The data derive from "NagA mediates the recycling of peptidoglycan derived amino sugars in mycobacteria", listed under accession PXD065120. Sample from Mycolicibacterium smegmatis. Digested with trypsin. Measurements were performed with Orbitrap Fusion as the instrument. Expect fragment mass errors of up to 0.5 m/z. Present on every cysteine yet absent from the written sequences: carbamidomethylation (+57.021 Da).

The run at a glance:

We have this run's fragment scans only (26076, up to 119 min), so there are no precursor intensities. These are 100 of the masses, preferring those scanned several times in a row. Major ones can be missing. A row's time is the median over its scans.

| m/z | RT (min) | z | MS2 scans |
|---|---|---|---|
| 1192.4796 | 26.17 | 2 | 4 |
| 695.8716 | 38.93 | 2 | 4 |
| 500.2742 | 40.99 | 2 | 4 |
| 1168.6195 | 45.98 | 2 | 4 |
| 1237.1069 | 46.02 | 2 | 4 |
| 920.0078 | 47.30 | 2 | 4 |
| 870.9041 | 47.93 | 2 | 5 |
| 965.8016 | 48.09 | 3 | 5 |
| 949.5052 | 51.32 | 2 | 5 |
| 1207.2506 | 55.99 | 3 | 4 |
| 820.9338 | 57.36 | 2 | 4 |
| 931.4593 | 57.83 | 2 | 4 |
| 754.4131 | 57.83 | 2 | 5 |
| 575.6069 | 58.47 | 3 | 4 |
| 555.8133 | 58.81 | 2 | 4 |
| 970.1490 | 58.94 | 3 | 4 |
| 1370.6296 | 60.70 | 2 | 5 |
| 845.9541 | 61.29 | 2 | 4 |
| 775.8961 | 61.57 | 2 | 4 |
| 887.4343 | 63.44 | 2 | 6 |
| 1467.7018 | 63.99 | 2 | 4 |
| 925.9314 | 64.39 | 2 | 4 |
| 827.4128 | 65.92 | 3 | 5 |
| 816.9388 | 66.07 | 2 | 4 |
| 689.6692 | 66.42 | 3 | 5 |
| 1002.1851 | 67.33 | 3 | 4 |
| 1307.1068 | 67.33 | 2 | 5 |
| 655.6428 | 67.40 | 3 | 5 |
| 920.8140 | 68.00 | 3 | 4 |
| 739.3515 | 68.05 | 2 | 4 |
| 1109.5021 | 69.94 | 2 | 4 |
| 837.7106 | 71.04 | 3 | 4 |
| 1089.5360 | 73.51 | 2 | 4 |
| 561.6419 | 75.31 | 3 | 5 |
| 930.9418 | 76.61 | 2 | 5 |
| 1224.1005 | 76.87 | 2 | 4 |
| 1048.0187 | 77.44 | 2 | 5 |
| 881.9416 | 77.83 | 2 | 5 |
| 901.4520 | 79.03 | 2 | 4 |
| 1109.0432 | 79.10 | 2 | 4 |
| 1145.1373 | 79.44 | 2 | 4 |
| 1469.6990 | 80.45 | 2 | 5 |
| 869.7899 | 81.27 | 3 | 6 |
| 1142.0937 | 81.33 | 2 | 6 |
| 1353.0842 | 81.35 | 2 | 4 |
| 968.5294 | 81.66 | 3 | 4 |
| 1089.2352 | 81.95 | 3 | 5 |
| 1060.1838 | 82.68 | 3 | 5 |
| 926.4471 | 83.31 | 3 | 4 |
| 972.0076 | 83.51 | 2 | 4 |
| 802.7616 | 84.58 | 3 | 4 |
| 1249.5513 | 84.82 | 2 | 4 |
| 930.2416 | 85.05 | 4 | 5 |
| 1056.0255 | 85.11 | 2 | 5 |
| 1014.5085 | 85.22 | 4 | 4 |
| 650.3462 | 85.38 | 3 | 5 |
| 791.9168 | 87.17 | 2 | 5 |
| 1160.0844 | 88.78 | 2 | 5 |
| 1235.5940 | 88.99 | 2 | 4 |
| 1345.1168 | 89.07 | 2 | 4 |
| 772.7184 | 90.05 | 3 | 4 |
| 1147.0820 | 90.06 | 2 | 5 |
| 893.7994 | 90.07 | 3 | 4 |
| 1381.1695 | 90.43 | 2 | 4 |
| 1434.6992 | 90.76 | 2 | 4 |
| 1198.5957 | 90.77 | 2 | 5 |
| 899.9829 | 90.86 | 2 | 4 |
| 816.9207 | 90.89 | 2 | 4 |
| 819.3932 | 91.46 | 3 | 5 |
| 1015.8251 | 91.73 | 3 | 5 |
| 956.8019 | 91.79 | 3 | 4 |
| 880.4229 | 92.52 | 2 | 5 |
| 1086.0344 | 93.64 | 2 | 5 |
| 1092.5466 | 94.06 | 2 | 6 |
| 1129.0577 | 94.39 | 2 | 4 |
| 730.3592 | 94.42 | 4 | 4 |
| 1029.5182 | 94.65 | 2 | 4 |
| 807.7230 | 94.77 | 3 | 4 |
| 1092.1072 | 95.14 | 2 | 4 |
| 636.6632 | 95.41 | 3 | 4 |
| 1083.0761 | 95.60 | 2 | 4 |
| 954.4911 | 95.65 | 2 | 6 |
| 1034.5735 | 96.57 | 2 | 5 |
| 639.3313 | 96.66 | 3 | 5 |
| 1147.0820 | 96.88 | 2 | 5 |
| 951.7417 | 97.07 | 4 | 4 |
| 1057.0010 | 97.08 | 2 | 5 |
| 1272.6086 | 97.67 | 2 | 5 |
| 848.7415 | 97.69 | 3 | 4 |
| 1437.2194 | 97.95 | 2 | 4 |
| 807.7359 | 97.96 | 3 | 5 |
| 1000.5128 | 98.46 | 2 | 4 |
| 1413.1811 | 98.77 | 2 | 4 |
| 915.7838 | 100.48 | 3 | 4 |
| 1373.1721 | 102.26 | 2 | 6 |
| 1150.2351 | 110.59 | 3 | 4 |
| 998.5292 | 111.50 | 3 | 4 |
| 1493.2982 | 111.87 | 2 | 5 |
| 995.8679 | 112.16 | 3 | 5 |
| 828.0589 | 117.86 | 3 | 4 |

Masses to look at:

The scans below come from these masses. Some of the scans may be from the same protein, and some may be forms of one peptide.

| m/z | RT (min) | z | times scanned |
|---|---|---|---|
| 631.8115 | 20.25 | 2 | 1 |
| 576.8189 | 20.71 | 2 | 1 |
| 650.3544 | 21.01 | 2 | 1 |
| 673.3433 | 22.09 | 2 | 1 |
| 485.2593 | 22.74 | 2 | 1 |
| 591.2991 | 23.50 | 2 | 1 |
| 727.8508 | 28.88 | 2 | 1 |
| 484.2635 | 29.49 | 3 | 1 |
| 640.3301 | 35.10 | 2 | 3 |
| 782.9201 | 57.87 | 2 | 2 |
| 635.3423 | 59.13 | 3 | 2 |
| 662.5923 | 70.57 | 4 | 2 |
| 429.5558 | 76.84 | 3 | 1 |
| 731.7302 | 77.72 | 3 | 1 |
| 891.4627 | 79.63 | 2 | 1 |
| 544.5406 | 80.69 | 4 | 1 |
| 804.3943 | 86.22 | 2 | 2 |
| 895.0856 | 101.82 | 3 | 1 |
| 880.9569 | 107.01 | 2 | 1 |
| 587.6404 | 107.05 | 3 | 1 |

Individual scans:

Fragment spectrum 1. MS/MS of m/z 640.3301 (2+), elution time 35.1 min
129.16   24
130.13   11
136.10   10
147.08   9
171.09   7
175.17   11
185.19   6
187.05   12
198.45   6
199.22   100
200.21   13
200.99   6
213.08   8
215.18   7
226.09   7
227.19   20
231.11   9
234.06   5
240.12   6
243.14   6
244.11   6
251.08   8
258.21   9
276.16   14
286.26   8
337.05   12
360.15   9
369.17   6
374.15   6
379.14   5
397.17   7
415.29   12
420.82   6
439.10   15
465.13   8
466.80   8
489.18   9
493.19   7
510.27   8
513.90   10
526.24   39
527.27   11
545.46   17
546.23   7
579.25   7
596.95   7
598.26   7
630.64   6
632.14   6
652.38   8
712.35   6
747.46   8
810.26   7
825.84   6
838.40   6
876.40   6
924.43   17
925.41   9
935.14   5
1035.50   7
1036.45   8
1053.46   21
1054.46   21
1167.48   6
Ion assignments: 147.08 y1; 276.16 y2; 439.10 y3; 526.24 y4; 924.43 y8; 1053.46 y9; 227.19 b2; 129.16 y1-H2O; 258.21 y2-H2O; 1035.50 y9-H2O; 1036.45 y9-NH3; 510.27 b5-NH3; 199.22 a2; 136.10 imm(Y); 925.41 y8 M+1
Ranking:
1. LIENGNISYEK, very high, 99%

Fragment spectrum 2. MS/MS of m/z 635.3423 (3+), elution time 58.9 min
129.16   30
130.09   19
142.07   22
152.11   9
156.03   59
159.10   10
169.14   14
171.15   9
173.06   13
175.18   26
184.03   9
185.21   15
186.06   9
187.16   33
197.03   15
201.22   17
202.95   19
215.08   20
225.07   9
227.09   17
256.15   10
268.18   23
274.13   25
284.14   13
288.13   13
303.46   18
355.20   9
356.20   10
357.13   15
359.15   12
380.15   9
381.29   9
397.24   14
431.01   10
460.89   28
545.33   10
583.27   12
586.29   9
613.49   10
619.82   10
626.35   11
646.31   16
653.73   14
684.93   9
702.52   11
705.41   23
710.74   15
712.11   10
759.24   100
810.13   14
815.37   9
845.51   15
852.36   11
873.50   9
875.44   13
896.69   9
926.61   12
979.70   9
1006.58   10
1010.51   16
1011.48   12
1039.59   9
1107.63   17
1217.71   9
Ion assignments: 156.03 y1; 284.14 y2; 397.24 y3; 583.27 y5; 1039.59 y9; 810.13 y14^2; 845.51 y15^2; 215.08 b2; 357.13 b4; 1107.63 b10; 875.44 b16^2; 380.15 y3-NH3; 545.33 b10-H2O^2; 187.16 a2
Ranking:
1. LTAAIEHELELTEGIKH, very high, 99%

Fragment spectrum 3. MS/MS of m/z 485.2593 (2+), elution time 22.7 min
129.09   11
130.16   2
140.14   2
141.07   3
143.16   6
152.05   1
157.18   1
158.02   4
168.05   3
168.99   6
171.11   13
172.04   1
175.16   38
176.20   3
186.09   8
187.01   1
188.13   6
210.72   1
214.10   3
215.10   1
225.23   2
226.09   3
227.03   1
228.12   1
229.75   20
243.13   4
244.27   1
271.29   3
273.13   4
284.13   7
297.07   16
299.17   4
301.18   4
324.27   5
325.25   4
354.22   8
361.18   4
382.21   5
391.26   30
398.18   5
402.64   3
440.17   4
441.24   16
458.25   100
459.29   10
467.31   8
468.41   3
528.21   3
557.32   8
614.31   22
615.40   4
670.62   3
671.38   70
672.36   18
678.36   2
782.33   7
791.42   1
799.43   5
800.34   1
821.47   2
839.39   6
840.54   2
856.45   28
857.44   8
Ion assignments: 175.16 y1; 361.18 y3; 458.25 y4; 557.32 y5; 614.31 y6; 671.38 y7; 799.43 y8; 856.45 y9; 171.11 b2; 299.17 b3; 158.02 y1-NH3; 273.13 y2-NH3; 440.17 y4-H2O; 441.24 y4-NH3; 782.33 y8-NH3; 391.26 y8-H2O^2; 839.39 y9-NH3; 143.16 a2; 271.29 a3; 459.29 y4 M+1; 615.40 y6 M+1; 672.36 y7 M+1; 800.34 y8 M+1; 840.54 y9-NH3 M+1; 857.44 y9 M+1
Ranking:
1. LGQGGVPADR, very high, 99%

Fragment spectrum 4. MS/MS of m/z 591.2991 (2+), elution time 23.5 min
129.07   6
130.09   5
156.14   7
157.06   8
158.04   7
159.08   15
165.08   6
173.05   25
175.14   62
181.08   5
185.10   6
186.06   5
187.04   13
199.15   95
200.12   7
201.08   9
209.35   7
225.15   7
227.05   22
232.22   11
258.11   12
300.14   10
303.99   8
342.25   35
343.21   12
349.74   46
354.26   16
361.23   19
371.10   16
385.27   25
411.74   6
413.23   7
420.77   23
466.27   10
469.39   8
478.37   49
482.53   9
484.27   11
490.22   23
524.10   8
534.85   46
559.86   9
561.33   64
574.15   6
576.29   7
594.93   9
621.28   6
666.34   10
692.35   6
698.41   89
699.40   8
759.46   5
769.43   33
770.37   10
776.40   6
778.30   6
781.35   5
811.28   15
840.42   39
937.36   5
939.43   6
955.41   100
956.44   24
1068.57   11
Ion assignments: 175.14 y1; 361.23 y3; 490.22 y4; 561.33 y5; 698.41 y6; 349.74 y6^2; 769.43 y7; 840.42 y8; 420.77 y8^2; 955.41 y9; 478.37 y9^2; 1068.57 y10; 534.85 y10^2; 342.25 b3; 413.23 b4; 484.27 b5; 621.28 b6; 692.35 b7; 157.06 y1-H2O; 937.36 y9-H2O; 469.39 y9-H2O^2; 466.27 b5-H2O; 199.15 a2; 385.27 a4 or y7^2; 699.40 y6 M+1; 770.37 y7 M+1; 956.44 y9 M+1
Ranking:
1. LIDAAHAEADR, very high, 99%

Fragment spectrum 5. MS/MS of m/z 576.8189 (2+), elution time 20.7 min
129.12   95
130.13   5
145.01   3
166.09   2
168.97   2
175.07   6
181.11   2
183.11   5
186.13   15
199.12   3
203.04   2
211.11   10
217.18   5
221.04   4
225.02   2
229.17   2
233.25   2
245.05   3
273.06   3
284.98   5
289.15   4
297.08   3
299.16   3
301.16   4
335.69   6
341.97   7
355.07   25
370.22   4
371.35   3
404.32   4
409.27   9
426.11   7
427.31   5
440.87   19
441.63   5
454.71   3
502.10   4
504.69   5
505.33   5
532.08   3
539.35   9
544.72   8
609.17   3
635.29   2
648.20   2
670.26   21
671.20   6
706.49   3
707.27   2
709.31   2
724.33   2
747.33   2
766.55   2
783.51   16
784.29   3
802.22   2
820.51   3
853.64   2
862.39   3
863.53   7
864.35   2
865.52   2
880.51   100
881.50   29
Ion assignments: 175.07 y1; 289.15 y2; 426.11 y3; 539.35 y4; 670.26 y5; 783.51 y6; 880.51 y7; 440.87 y7^2; 145.01 b2; 273.06 b3; 370.22 b4; 409.27 y3-NH3; 863.53 y7-NH3; 709.31 b7-H2O; 245.05 a3; 671.20 y5 M+1; 881.50 y7 M+1
Ranking:
1. SGKPLMIHNR, very high, 99%

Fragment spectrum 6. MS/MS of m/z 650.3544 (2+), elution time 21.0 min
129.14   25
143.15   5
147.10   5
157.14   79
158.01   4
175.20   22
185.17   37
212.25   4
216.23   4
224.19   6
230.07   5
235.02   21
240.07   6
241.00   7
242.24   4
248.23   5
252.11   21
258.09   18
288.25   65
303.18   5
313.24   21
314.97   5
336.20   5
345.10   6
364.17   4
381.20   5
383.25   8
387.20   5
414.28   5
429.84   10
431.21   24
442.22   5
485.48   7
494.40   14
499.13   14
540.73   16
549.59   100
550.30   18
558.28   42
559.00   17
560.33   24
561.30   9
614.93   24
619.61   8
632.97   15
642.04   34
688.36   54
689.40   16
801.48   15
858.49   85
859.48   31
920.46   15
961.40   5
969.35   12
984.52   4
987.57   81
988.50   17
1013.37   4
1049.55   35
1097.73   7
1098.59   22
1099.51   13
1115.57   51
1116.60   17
Ion assignments: 175.20 y1; 303.18 y2; 431.21 y3; 560.33 y4; 688.36 y5; 801.48 y6; 858.49 y7; 429.84 y7^2; 987.57 y8; 494.40 y8^2; 1115.57 y9; 558.28 y9^2; 614.93 y10^2; 185.17 b2; 313.24 b3; 442.22 b4; 1098.59 y9-NH3; 157.14 a2; 561.30 y4 M+1; 689.40 y5 M+1; 859.48 y7 M+1; 988.50 y8 M+1; 1099.51 y9-NH3 M+1; 1116.60 y9 M+1
Ranking:
1. AIQEGIKEQQR, very high, 99%

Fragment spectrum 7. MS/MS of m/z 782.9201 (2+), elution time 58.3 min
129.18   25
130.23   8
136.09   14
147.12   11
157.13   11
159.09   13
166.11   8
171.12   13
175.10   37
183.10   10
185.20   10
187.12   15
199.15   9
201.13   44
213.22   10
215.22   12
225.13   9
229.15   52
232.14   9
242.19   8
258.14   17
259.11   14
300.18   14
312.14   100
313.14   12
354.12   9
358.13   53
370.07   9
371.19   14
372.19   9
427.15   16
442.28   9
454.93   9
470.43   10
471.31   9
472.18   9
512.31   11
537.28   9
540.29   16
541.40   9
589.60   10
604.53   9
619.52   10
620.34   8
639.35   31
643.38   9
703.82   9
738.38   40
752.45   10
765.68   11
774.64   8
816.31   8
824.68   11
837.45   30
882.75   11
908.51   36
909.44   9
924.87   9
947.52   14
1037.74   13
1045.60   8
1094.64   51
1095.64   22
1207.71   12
Ion assignments: 175.10 y1; 312.14 y2; 427.15 y3; 540.29 y4; 639.35 y5; 738.38 y6; 837.45 y7; 908.51 y8; 454.93 y8^2; 1094.64 y10; 1207.71 y11; 604.53 y11^2; 229.15 b2; 358.13 b3; 157.13 y1-H2O; 201.13 a2; 909.44 y8 M+1; 1095.64 y10 M+1
Ranking:
1. VEELGEAVVVIDHR, very high, 99%

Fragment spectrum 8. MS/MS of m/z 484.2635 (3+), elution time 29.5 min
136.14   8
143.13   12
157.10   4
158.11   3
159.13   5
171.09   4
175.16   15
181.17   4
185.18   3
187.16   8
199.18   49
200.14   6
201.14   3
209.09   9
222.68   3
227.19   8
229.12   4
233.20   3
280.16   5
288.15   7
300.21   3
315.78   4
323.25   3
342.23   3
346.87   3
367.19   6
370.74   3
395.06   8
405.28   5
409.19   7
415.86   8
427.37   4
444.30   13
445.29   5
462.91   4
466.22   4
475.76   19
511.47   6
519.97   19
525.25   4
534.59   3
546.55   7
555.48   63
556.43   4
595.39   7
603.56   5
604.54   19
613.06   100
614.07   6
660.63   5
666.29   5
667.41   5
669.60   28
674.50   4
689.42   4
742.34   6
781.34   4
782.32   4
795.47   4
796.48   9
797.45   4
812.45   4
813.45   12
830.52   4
Compared with scan 4, this peptide measures about 269.19 Da heavier. The peaks in common include that scan's b3 and y1. Shifted by that mass, divided by the ion's charge: scan 4's y5 to 830.52 (y7 here), y8^2 to 555.48 (y10^2 here), y9^2 to 613.06 (y11^2 here), y10^2 to 669.60 (y12^2 here).
Ion assignments: 175.16 y1; 288.15 y2; 444.30 y3; 830.52 y7; 415.86 y7^2; 519.97 y9^2; 555.48 y10^2; 613.06 y11^2; 669.60 y12^2; 227.19 b2; 342.23 b3; 813.45 y7-NH3; 209.09 b2-H2O; 199.18 a2; 445.29 y3 M+1
Ranking:
1. LIDAAHAEADRLR, very high, 99%

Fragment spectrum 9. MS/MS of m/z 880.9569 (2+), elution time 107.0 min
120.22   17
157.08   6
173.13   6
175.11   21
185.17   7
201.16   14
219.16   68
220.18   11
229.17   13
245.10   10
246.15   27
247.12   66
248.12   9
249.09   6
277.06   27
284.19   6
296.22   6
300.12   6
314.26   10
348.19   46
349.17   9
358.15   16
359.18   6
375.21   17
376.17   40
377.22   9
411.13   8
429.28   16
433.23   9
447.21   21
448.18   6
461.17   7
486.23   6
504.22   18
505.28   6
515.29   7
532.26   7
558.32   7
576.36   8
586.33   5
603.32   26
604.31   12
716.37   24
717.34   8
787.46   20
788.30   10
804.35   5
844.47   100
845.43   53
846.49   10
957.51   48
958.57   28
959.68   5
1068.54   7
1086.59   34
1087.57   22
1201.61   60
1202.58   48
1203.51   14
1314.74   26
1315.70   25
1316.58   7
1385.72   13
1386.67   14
Ion assignments: 175.11 y1; 246.15 y2; 375.21 y3; 504.22 y4; 603.32 y5; 716.37 y6; 787.46 y7; 844.47 y8; 957.51 y9; 1086.59 y10; 1201.61 y11; 1314.74 y12; 1385.72 y13; 247.12 b2; 376.17 b3; 447.21 b4; 804.35 b7; 1386.67 b13; 157.08 y1-H2O; 486.23 y4-H2O; 586.33 y5-NH3; 1068.54 y10-H2O; 429.28 b4-H2O; 219.16 a2; 348.19 a3; 532.26 a5; 229.17 b2-H2O or y2-NH3; 358.15 b3-H2O or y3-NH3; 120.22 imm(F); 377.22 b3 M+1; 448.18 b4 M+1; 505.28 y4 M+1; 604.31 y5 M+1; 717.34 y6 M+1; 788.30 y7 M+1; 845.43 y8 M+1; 958.57 y9 M+1; 1087.57 y10 M+1; 1202.58 y11 M+1; 1315.70 y12 M+1
Ranking:
1. VFEALDELGAIVEEAR, very high, 99%

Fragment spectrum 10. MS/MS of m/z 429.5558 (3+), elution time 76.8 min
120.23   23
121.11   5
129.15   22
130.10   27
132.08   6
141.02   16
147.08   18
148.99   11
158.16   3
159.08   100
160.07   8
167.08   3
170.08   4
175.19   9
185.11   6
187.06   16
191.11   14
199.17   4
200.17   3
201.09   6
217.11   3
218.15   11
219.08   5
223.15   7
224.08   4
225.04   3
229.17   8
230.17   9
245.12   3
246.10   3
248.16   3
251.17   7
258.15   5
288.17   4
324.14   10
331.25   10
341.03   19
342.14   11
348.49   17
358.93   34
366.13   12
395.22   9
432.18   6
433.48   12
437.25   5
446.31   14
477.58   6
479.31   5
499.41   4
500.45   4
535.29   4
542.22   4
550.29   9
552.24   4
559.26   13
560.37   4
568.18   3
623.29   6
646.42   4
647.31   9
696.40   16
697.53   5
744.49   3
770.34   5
Ion assignments: 147.08 y1; 218.15 y2; 331.25 y3; 446.31 y4; 559.26 y5; 696.40 y6; 187.06 b2; 535.29 b9^2; 129.15 y1-H2O; 130.10 y1-NH3; 201.09 y2-NH3; 120.23 imm(F); 159.08 imm(W); 560.37 y5 M+1; 697.53 y6 M+1
Ranking:
1. DAFAWHIDLAK, very high, 99%

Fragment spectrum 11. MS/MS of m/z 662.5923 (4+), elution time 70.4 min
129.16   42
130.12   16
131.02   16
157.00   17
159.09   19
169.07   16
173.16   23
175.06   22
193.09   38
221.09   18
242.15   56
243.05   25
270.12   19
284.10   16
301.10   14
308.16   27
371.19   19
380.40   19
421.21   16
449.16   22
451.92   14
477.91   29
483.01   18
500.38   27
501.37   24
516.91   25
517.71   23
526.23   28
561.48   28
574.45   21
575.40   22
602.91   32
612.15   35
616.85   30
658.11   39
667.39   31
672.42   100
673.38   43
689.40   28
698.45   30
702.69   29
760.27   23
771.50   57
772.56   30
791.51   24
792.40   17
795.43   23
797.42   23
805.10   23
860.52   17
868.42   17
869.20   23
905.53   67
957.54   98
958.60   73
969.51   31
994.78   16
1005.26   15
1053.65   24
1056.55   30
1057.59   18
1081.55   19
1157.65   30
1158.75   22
Ion assignments: 175.06 y1; 500.38 y4; 308.16 y5^2; 672.42 y6; 771.50 y7; 957.54 y8; 1056.55 y9; 1157.65 y10; 698.45 y12^2; 868.42 y15^2; 969.51 y17^2; 1005.26 y18^2; 1053.65 y19^2; 760.27 y21^3; 129.16 b2; 242.15 b3; 797.42 b9; 689.40 y12-H2O^2; 795.43 y14-H2O^2; 658.11 p-H2O^4; 159.09 imm(W); 673.38 y6 M+1; 772.56 y7 M+1; 958.60 y8 M+1; 1057.59 y9 M+1; 1158.75 y10 M+1
Ranking:
1. GALQGDPASDKPDTHTVWVGDVLIR, very high, 99%

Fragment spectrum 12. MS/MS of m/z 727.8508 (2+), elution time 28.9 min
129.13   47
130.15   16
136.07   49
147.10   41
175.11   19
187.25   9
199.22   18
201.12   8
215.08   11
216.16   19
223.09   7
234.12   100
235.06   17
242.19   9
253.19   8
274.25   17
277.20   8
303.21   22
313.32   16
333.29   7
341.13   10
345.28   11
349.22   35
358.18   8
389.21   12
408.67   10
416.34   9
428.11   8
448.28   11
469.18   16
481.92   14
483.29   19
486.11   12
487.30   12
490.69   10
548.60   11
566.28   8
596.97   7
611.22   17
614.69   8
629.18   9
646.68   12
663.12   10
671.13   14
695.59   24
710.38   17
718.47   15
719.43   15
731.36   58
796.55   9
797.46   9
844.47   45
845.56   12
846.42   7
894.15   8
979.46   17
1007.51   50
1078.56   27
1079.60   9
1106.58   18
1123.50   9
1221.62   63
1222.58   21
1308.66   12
Ion assignments: 147.10 y1; 234.12 y2; 349.22 y3; 448.28 y4; 611.22 y5; 731.36 b6; 844.47 b7; 1007.51 b8; 1106.58 b9; 1221.62 b10; 1308.66 b11; 129.13 y1-H2O; 216.16 y2-H2O; 253.19 b2-NH3; 242.19 a2; 979.46 a8; 1078.56 a9; 136.07 imm(Y); 845.56 b7 M+1; 1222.58 b10 M+1
Ranking:
1. LRGECDIYVDSK, very high, 99%

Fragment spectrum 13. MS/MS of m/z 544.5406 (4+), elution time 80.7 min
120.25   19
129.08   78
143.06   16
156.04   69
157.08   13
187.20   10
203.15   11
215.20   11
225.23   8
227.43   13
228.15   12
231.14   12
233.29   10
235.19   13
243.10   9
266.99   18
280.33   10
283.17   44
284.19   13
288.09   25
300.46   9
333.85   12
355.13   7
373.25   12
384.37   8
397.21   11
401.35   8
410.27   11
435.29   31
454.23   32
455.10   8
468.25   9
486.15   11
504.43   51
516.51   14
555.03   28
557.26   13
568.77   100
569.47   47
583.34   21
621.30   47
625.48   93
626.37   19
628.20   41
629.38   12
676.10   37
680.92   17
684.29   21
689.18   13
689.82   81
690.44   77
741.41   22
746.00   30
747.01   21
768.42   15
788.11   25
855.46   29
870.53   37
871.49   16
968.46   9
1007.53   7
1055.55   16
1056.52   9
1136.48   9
Relative to scan 2, the neutral mass is about 271.13 Da heavier. Shared peaks include scan 2's y1, y2, y3 and y5. Shifted by that mass: that scan's b2 to 486.15 (b4 here), b4 to 628.20 (b6 here).
Ion assignments: 156.04 y1; 284.19 y2; 397.21 y3; 454.23 y4; 583.34 y5; 684.29 y6; 486.15 b4; 557.26 b5; 628.20 b6; 741.41 b7; 870.53 b8; 1007.53 b9; 504.43 b9^2; 1136.48 b10; 568.77 b10^2; 625.48 b11^2; 689.82 b12^2; 468.25 b4-H2O; 680.92 b12-H2O^2; 788.11 b14-H2O^2; 455.10 y4 M+1; 629.38 b6 M+1; 871.49 b8 M+1
Ranking:
1. DRLTAAIEHELELTEGIKH, very high, 99%

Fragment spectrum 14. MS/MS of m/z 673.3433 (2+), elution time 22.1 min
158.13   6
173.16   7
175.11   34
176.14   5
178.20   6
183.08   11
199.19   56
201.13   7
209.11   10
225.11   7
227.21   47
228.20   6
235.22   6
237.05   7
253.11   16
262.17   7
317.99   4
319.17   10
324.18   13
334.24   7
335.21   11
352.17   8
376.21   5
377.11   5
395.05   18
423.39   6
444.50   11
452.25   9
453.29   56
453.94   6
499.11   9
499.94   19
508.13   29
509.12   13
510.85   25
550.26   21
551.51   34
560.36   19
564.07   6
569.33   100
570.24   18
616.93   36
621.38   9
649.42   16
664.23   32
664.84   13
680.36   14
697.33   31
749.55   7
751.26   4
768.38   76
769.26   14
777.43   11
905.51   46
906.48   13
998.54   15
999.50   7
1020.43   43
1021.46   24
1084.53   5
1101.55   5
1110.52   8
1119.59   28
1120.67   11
Ion assignments: 175.11 y1; 335.21 y2; 569.33 y4; 697.33 y5; 768.38 y6; 905.51 y7; 453.29 y7^2; 1020.43 y8; 510.85 y8^2; 1119.59 y9; 616.93 y10^2; 227.21 b2; 649.42 b6; 777.43 b7; 158.13 y1-NH3; 680.36 y5-NH3; 1101.55 y9-H2O; 209.11 b2-H2O; 423.39 b4-H2O; 199.19 a2; 621.38 a6; 749.55 a7; 560.36 b5-H2O or y9^2; 664.23 p-H2O^2; 570.24 y4 M+1; 769.26 y6 M+1; 906.48 y7 M+1; 1021.46 y8 M+1; 1120.67 y9 M+1
Ranking:
1. LLVDHAQPHCR, very high, 99%

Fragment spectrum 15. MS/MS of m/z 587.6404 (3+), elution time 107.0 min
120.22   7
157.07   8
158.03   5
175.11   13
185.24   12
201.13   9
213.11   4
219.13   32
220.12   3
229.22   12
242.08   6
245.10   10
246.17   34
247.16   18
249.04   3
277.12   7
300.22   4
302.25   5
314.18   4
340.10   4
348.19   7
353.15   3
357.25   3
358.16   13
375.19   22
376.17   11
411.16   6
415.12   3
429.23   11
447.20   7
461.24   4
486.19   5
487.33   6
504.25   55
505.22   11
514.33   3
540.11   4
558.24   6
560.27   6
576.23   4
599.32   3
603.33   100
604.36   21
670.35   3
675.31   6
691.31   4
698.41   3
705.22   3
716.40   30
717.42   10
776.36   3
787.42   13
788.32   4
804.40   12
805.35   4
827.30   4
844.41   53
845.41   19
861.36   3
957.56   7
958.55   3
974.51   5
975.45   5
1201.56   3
Same neutral mass as scan 9, in a different charge state and at about the same time. Shared peaks include scan 9's y3, y4, y5, y6, y7, y8, y9 and y11.
Ion assignments: 175.11 y1; 246.17 y2; 375.19 y3; 504.25 y4; 603.33 y5; 302.25 y5^2; 716.40 y6; 787.42 y7; 844.41 y8; 957.56 y9; 1201.56 y11; 447.20 b4; 560.27 b5; 675.31 b6; 804.40 b7; 974.51 b9; 157.07 y1-H2O; 357.25 y3-H2O; 486.19 y4-H2O; 698.41 y6-H2O; 429.23 b4-H2O; 514.33 b10-H2O^2; 219.13 a2; 348.19 a3; 776.36 a7; 229.22 b2-H2O or y2-NH3; 358.16 b3-H2O or y3-NH3; 120.22 imm(F); 505.22 y4 M+1; 604.36 y5 M+1; 717.42 y6 M+1; 788.32 y7 M+1; 805.35 b7 M+1; 845.41 y8 M+1; 958.55 y9 M+1
Ranking:
1. VFEALDELGAIVEEAR, very high, 99%

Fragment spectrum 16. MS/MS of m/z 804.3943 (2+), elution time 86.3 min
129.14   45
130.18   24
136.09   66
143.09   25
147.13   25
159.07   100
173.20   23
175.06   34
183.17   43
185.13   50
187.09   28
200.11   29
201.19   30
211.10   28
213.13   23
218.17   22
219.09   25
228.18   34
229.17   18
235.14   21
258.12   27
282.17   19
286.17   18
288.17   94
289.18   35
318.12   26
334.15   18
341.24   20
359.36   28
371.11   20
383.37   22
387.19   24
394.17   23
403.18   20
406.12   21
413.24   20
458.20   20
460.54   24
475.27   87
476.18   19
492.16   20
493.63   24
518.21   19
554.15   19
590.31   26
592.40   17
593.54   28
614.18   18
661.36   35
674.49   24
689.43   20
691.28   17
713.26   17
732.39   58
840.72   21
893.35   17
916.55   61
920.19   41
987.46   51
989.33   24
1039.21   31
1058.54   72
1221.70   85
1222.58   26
Ion assignments: 175.06 y1; 475.27 y4; 590.31 y5; 661.36 y6; 732.39 y7; 916.55 y9; 987.46 y10; 1058.54 y11; 1221.70 y12; 288.17 b3; 387.19 b4; 458.20 y4-NH3; 136.09 imm(Y); 476.18 y4 M+1; 1222.58 y12 M+1
Ranking:
1. TGEVYAALAAADWGGR, very high, 99%

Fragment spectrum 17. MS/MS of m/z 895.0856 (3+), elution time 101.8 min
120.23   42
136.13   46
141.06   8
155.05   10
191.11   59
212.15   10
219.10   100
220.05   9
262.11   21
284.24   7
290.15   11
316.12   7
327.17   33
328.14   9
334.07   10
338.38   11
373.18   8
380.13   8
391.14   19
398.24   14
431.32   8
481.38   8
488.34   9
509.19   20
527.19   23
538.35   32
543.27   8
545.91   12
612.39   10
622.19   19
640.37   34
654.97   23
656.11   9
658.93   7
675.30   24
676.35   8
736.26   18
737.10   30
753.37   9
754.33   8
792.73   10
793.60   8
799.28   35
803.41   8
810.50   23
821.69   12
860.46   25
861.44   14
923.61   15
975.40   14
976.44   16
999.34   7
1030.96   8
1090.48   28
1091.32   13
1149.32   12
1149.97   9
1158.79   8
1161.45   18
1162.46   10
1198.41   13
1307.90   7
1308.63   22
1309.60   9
Ion assignments: 262.11 y2; 391.14 y3; 538.35 y4; 675.30 y5; 338.38 y5^2; 803.41 y6; 860.46 y7; 975.40 y8; 488.34 y8^2; 1090.48 y9; 545.91 y9^2; 1161.45 y10; 1308.63 y11; 654.97 y11^2; 736.26 y12^2; 821.69 y14^2; 999.34 y17^2; 1149.32 y21^2; 219.10 b2; 290.15 b3; 373.18 y3-H2O; 191.11 a2; 792.73 y13^2 or y22-H2O^3; 120.23 imm(F); 136.13 imm(Y); 676.35 y5 M+1; 861.44 y7 M+1; 1091.32 y9 M+1; 1162.46 y10 M+1; 1309.60 y11 M+1
Ranking:
1. FAAPGGDAELLGLYFADDGQHFESR, very high, 99%

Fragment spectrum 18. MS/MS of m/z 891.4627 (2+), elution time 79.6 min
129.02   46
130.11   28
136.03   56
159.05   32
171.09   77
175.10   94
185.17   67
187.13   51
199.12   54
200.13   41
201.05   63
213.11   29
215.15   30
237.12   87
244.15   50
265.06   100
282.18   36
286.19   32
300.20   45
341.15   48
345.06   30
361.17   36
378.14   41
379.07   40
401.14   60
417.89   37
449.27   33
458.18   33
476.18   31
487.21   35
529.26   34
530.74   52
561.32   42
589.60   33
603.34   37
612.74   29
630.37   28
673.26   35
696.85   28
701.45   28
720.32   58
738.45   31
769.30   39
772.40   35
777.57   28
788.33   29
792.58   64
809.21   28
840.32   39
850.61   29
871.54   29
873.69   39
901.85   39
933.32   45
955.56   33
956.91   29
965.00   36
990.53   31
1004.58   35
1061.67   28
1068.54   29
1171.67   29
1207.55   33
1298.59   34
Ion assignments: 175.10 y1; 561.32 y4; 769.30 y6; 840.32 y7; 955.56 y8; 1068.54 y9; 1298.59 y11; 792.58 y14^2; 199.12 b2; 300.20 b3; 282.18 b3-H2O; 171.09 a2; 159.05 imm(W)
Ranking:
1. VVTIADDLDAAHWVTR, very high, 99%

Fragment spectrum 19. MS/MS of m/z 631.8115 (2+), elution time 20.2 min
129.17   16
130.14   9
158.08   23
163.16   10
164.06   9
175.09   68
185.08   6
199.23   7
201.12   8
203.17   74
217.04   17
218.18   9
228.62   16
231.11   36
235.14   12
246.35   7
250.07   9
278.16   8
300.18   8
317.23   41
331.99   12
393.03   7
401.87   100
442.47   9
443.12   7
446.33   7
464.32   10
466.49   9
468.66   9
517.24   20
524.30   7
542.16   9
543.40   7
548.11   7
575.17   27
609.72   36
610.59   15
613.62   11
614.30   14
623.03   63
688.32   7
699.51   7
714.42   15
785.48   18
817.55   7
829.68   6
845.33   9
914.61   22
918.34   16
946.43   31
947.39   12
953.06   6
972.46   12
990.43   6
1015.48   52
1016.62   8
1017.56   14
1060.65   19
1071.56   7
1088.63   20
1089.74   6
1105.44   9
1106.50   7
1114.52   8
Ion assignments: 175.09 y1; 246.35 y2; 317.23 y3; 446.33 y4; 575.17 y5; 401.87 y7^2; 466.49 y8^2; 231.11 b2; 331.99 b3; 688.32 b6; 817.55 b7; 946.43 b8; 1017.56 b9; 1088.63 b10; 158.08 y1-NH3; 300.18 y3-NH3; 714.42 y6-NH3; 785.48 y7-NH3; 1015.48 y9-NH3; 1114.52 y10-NH3; 443.12 b4-H2O; 1071.56 b10-NH3; 203.17 a2; 623.03 p-H2O^2; 947.39 b8 M+1; 1016.62 y9-NH3 M+1; 1089.74 b10 M+1
Ranking:
1. MVTEAREEAAR, very high, 99%

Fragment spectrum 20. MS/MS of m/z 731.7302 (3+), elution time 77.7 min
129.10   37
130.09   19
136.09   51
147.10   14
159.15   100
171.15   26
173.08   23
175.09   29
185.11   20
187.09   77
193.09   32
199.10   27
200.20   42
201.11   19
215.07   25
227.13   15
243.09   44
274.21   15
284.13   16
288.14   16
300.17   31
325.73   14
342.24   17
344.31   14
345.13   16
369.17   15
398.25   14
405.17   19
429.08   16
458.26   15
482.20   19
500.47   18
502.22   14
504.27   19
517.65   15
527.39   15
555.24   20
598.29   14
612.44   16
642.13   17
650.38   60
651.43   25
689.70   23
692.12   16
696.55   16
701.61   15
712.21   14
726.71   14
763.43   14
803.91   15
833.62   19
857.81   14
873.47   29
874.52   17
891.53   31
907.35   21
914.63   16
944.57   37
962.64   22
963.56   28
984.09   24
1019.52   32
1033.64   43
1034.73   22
Ion assignments: 147.10 y1; 173.08 y3^2; 482.20 y4; 650.38 y6; 325.73 y6^2; 763.43 y7; 891.53 y9; 962.64 y10; 1033.64 y11; 517.65 y11^2; 187.09 b2; 300.17 b3; 129.10 y1-H2O; 944.57 y10-H2O; 159.15 a2; 651.43 y6 M+1; 1034.73 y11 M+1
Ranking:
1. SVLEETSLSDVAAGALPAHVVK, very high, 99%

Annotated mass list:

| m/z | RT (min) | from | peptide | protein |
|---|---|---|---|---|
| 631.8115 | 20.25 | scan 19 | MVTEAREEAAR | Cell division initiation protein (A0QV18) |
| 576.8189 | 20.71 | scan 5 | SGKPLMIHNR | tatD |
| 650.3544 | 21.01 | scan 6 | AIQEGIKEQQR | Cell division initiation protein (A0QV18) |
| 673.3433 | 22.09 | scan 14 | LLVDHAQPHCR | FeS assembly protein SufD (I7FLB0) |
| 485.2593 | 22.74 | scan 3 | LGQGGVPADR | FeS assembly protein SufD (I7FLB0) |
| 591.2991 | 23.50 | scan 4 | LIDAAHAEADR | Cell division initiation protein (A0QV18) |
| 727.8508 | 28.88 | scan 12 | LRGECDIYVDSK | Cell division initiation protein (A0QV18) |
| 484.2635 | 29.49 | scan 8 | LIDAAHAEADRLR | Cell division initiation protein (A0QV18) |
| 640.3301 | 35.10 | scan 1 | LIENGNISYEK | Cell division initiation protein (A0QV18) |
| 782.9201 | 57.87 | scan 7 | VEELGEAVVVIDHR | FeS assembly protein SufD (I7FLB0) |
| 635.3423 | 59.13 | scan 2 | LTAAIEHELELTEGIKH | FeS assembly protein SufD (I7FLB0) |
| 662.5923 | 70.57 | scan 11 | GALQGDPASDKPDTHTVWVGDVLIR | FeS assembly protein SufD (I7FLB0) |
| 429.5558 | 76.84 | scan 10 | DAFAWHIDLAK | tatD |
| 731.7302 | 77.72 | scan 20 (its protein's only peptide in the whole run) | SVLEETSLSDVAAGALPAHVVK | Rrf2 family protein (Putative transcriptional regulator) (A0R237) (rests on one peptide) |
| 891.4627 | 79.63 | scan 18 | VVTIADDLDAAHWVTR | tatD |
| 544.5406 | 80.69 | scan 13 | DRLTAAIEHELELTEGIKH | FeS assembly protein SufD (I7FLB0) |
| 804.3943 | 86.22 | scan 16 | TGEVYAALAAADWGGR | Thymidylate kinase (A0QTK1) |
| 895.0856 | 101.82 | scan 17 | FAAPGGDAELLGLYFADDGQHFESR | FeS assembly protein SufD (I7FLB0) |
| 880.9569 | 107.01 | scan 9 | VFEALDELGAIVEEAR | Cell division initiation protein (A0QV18) |
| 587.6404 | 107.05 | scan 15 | VFEALDELGAIVEEAR | Cell division initiation protein (A0QV18) |

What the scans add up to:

- Scans 1, 4, 6, 8, 9, 12, 15 and 19: 7 peptides of Cell division initiation protein (MSMEG_2416, A0QV18). These scans cover residues 4-19, 117-127, 150-171 and 189-211 of its 245 residues.
- Scans 2, 3, 7, 11, 13, 14 and 17: 7 peptides of FeS assembly protein SufD (MSMEI_3044, I7FLB0). These scans cover residues 93-102, 150-163, 230-265, 272-296 and 385-403 of its 403 residues.
- Scans 5, 10 and 18: 3 peptides of TatD-related deoxyribonuclease (tatD, I7G7N5). These scans cover residues 53-68, 134-144 and 146-155 of its 284 residues.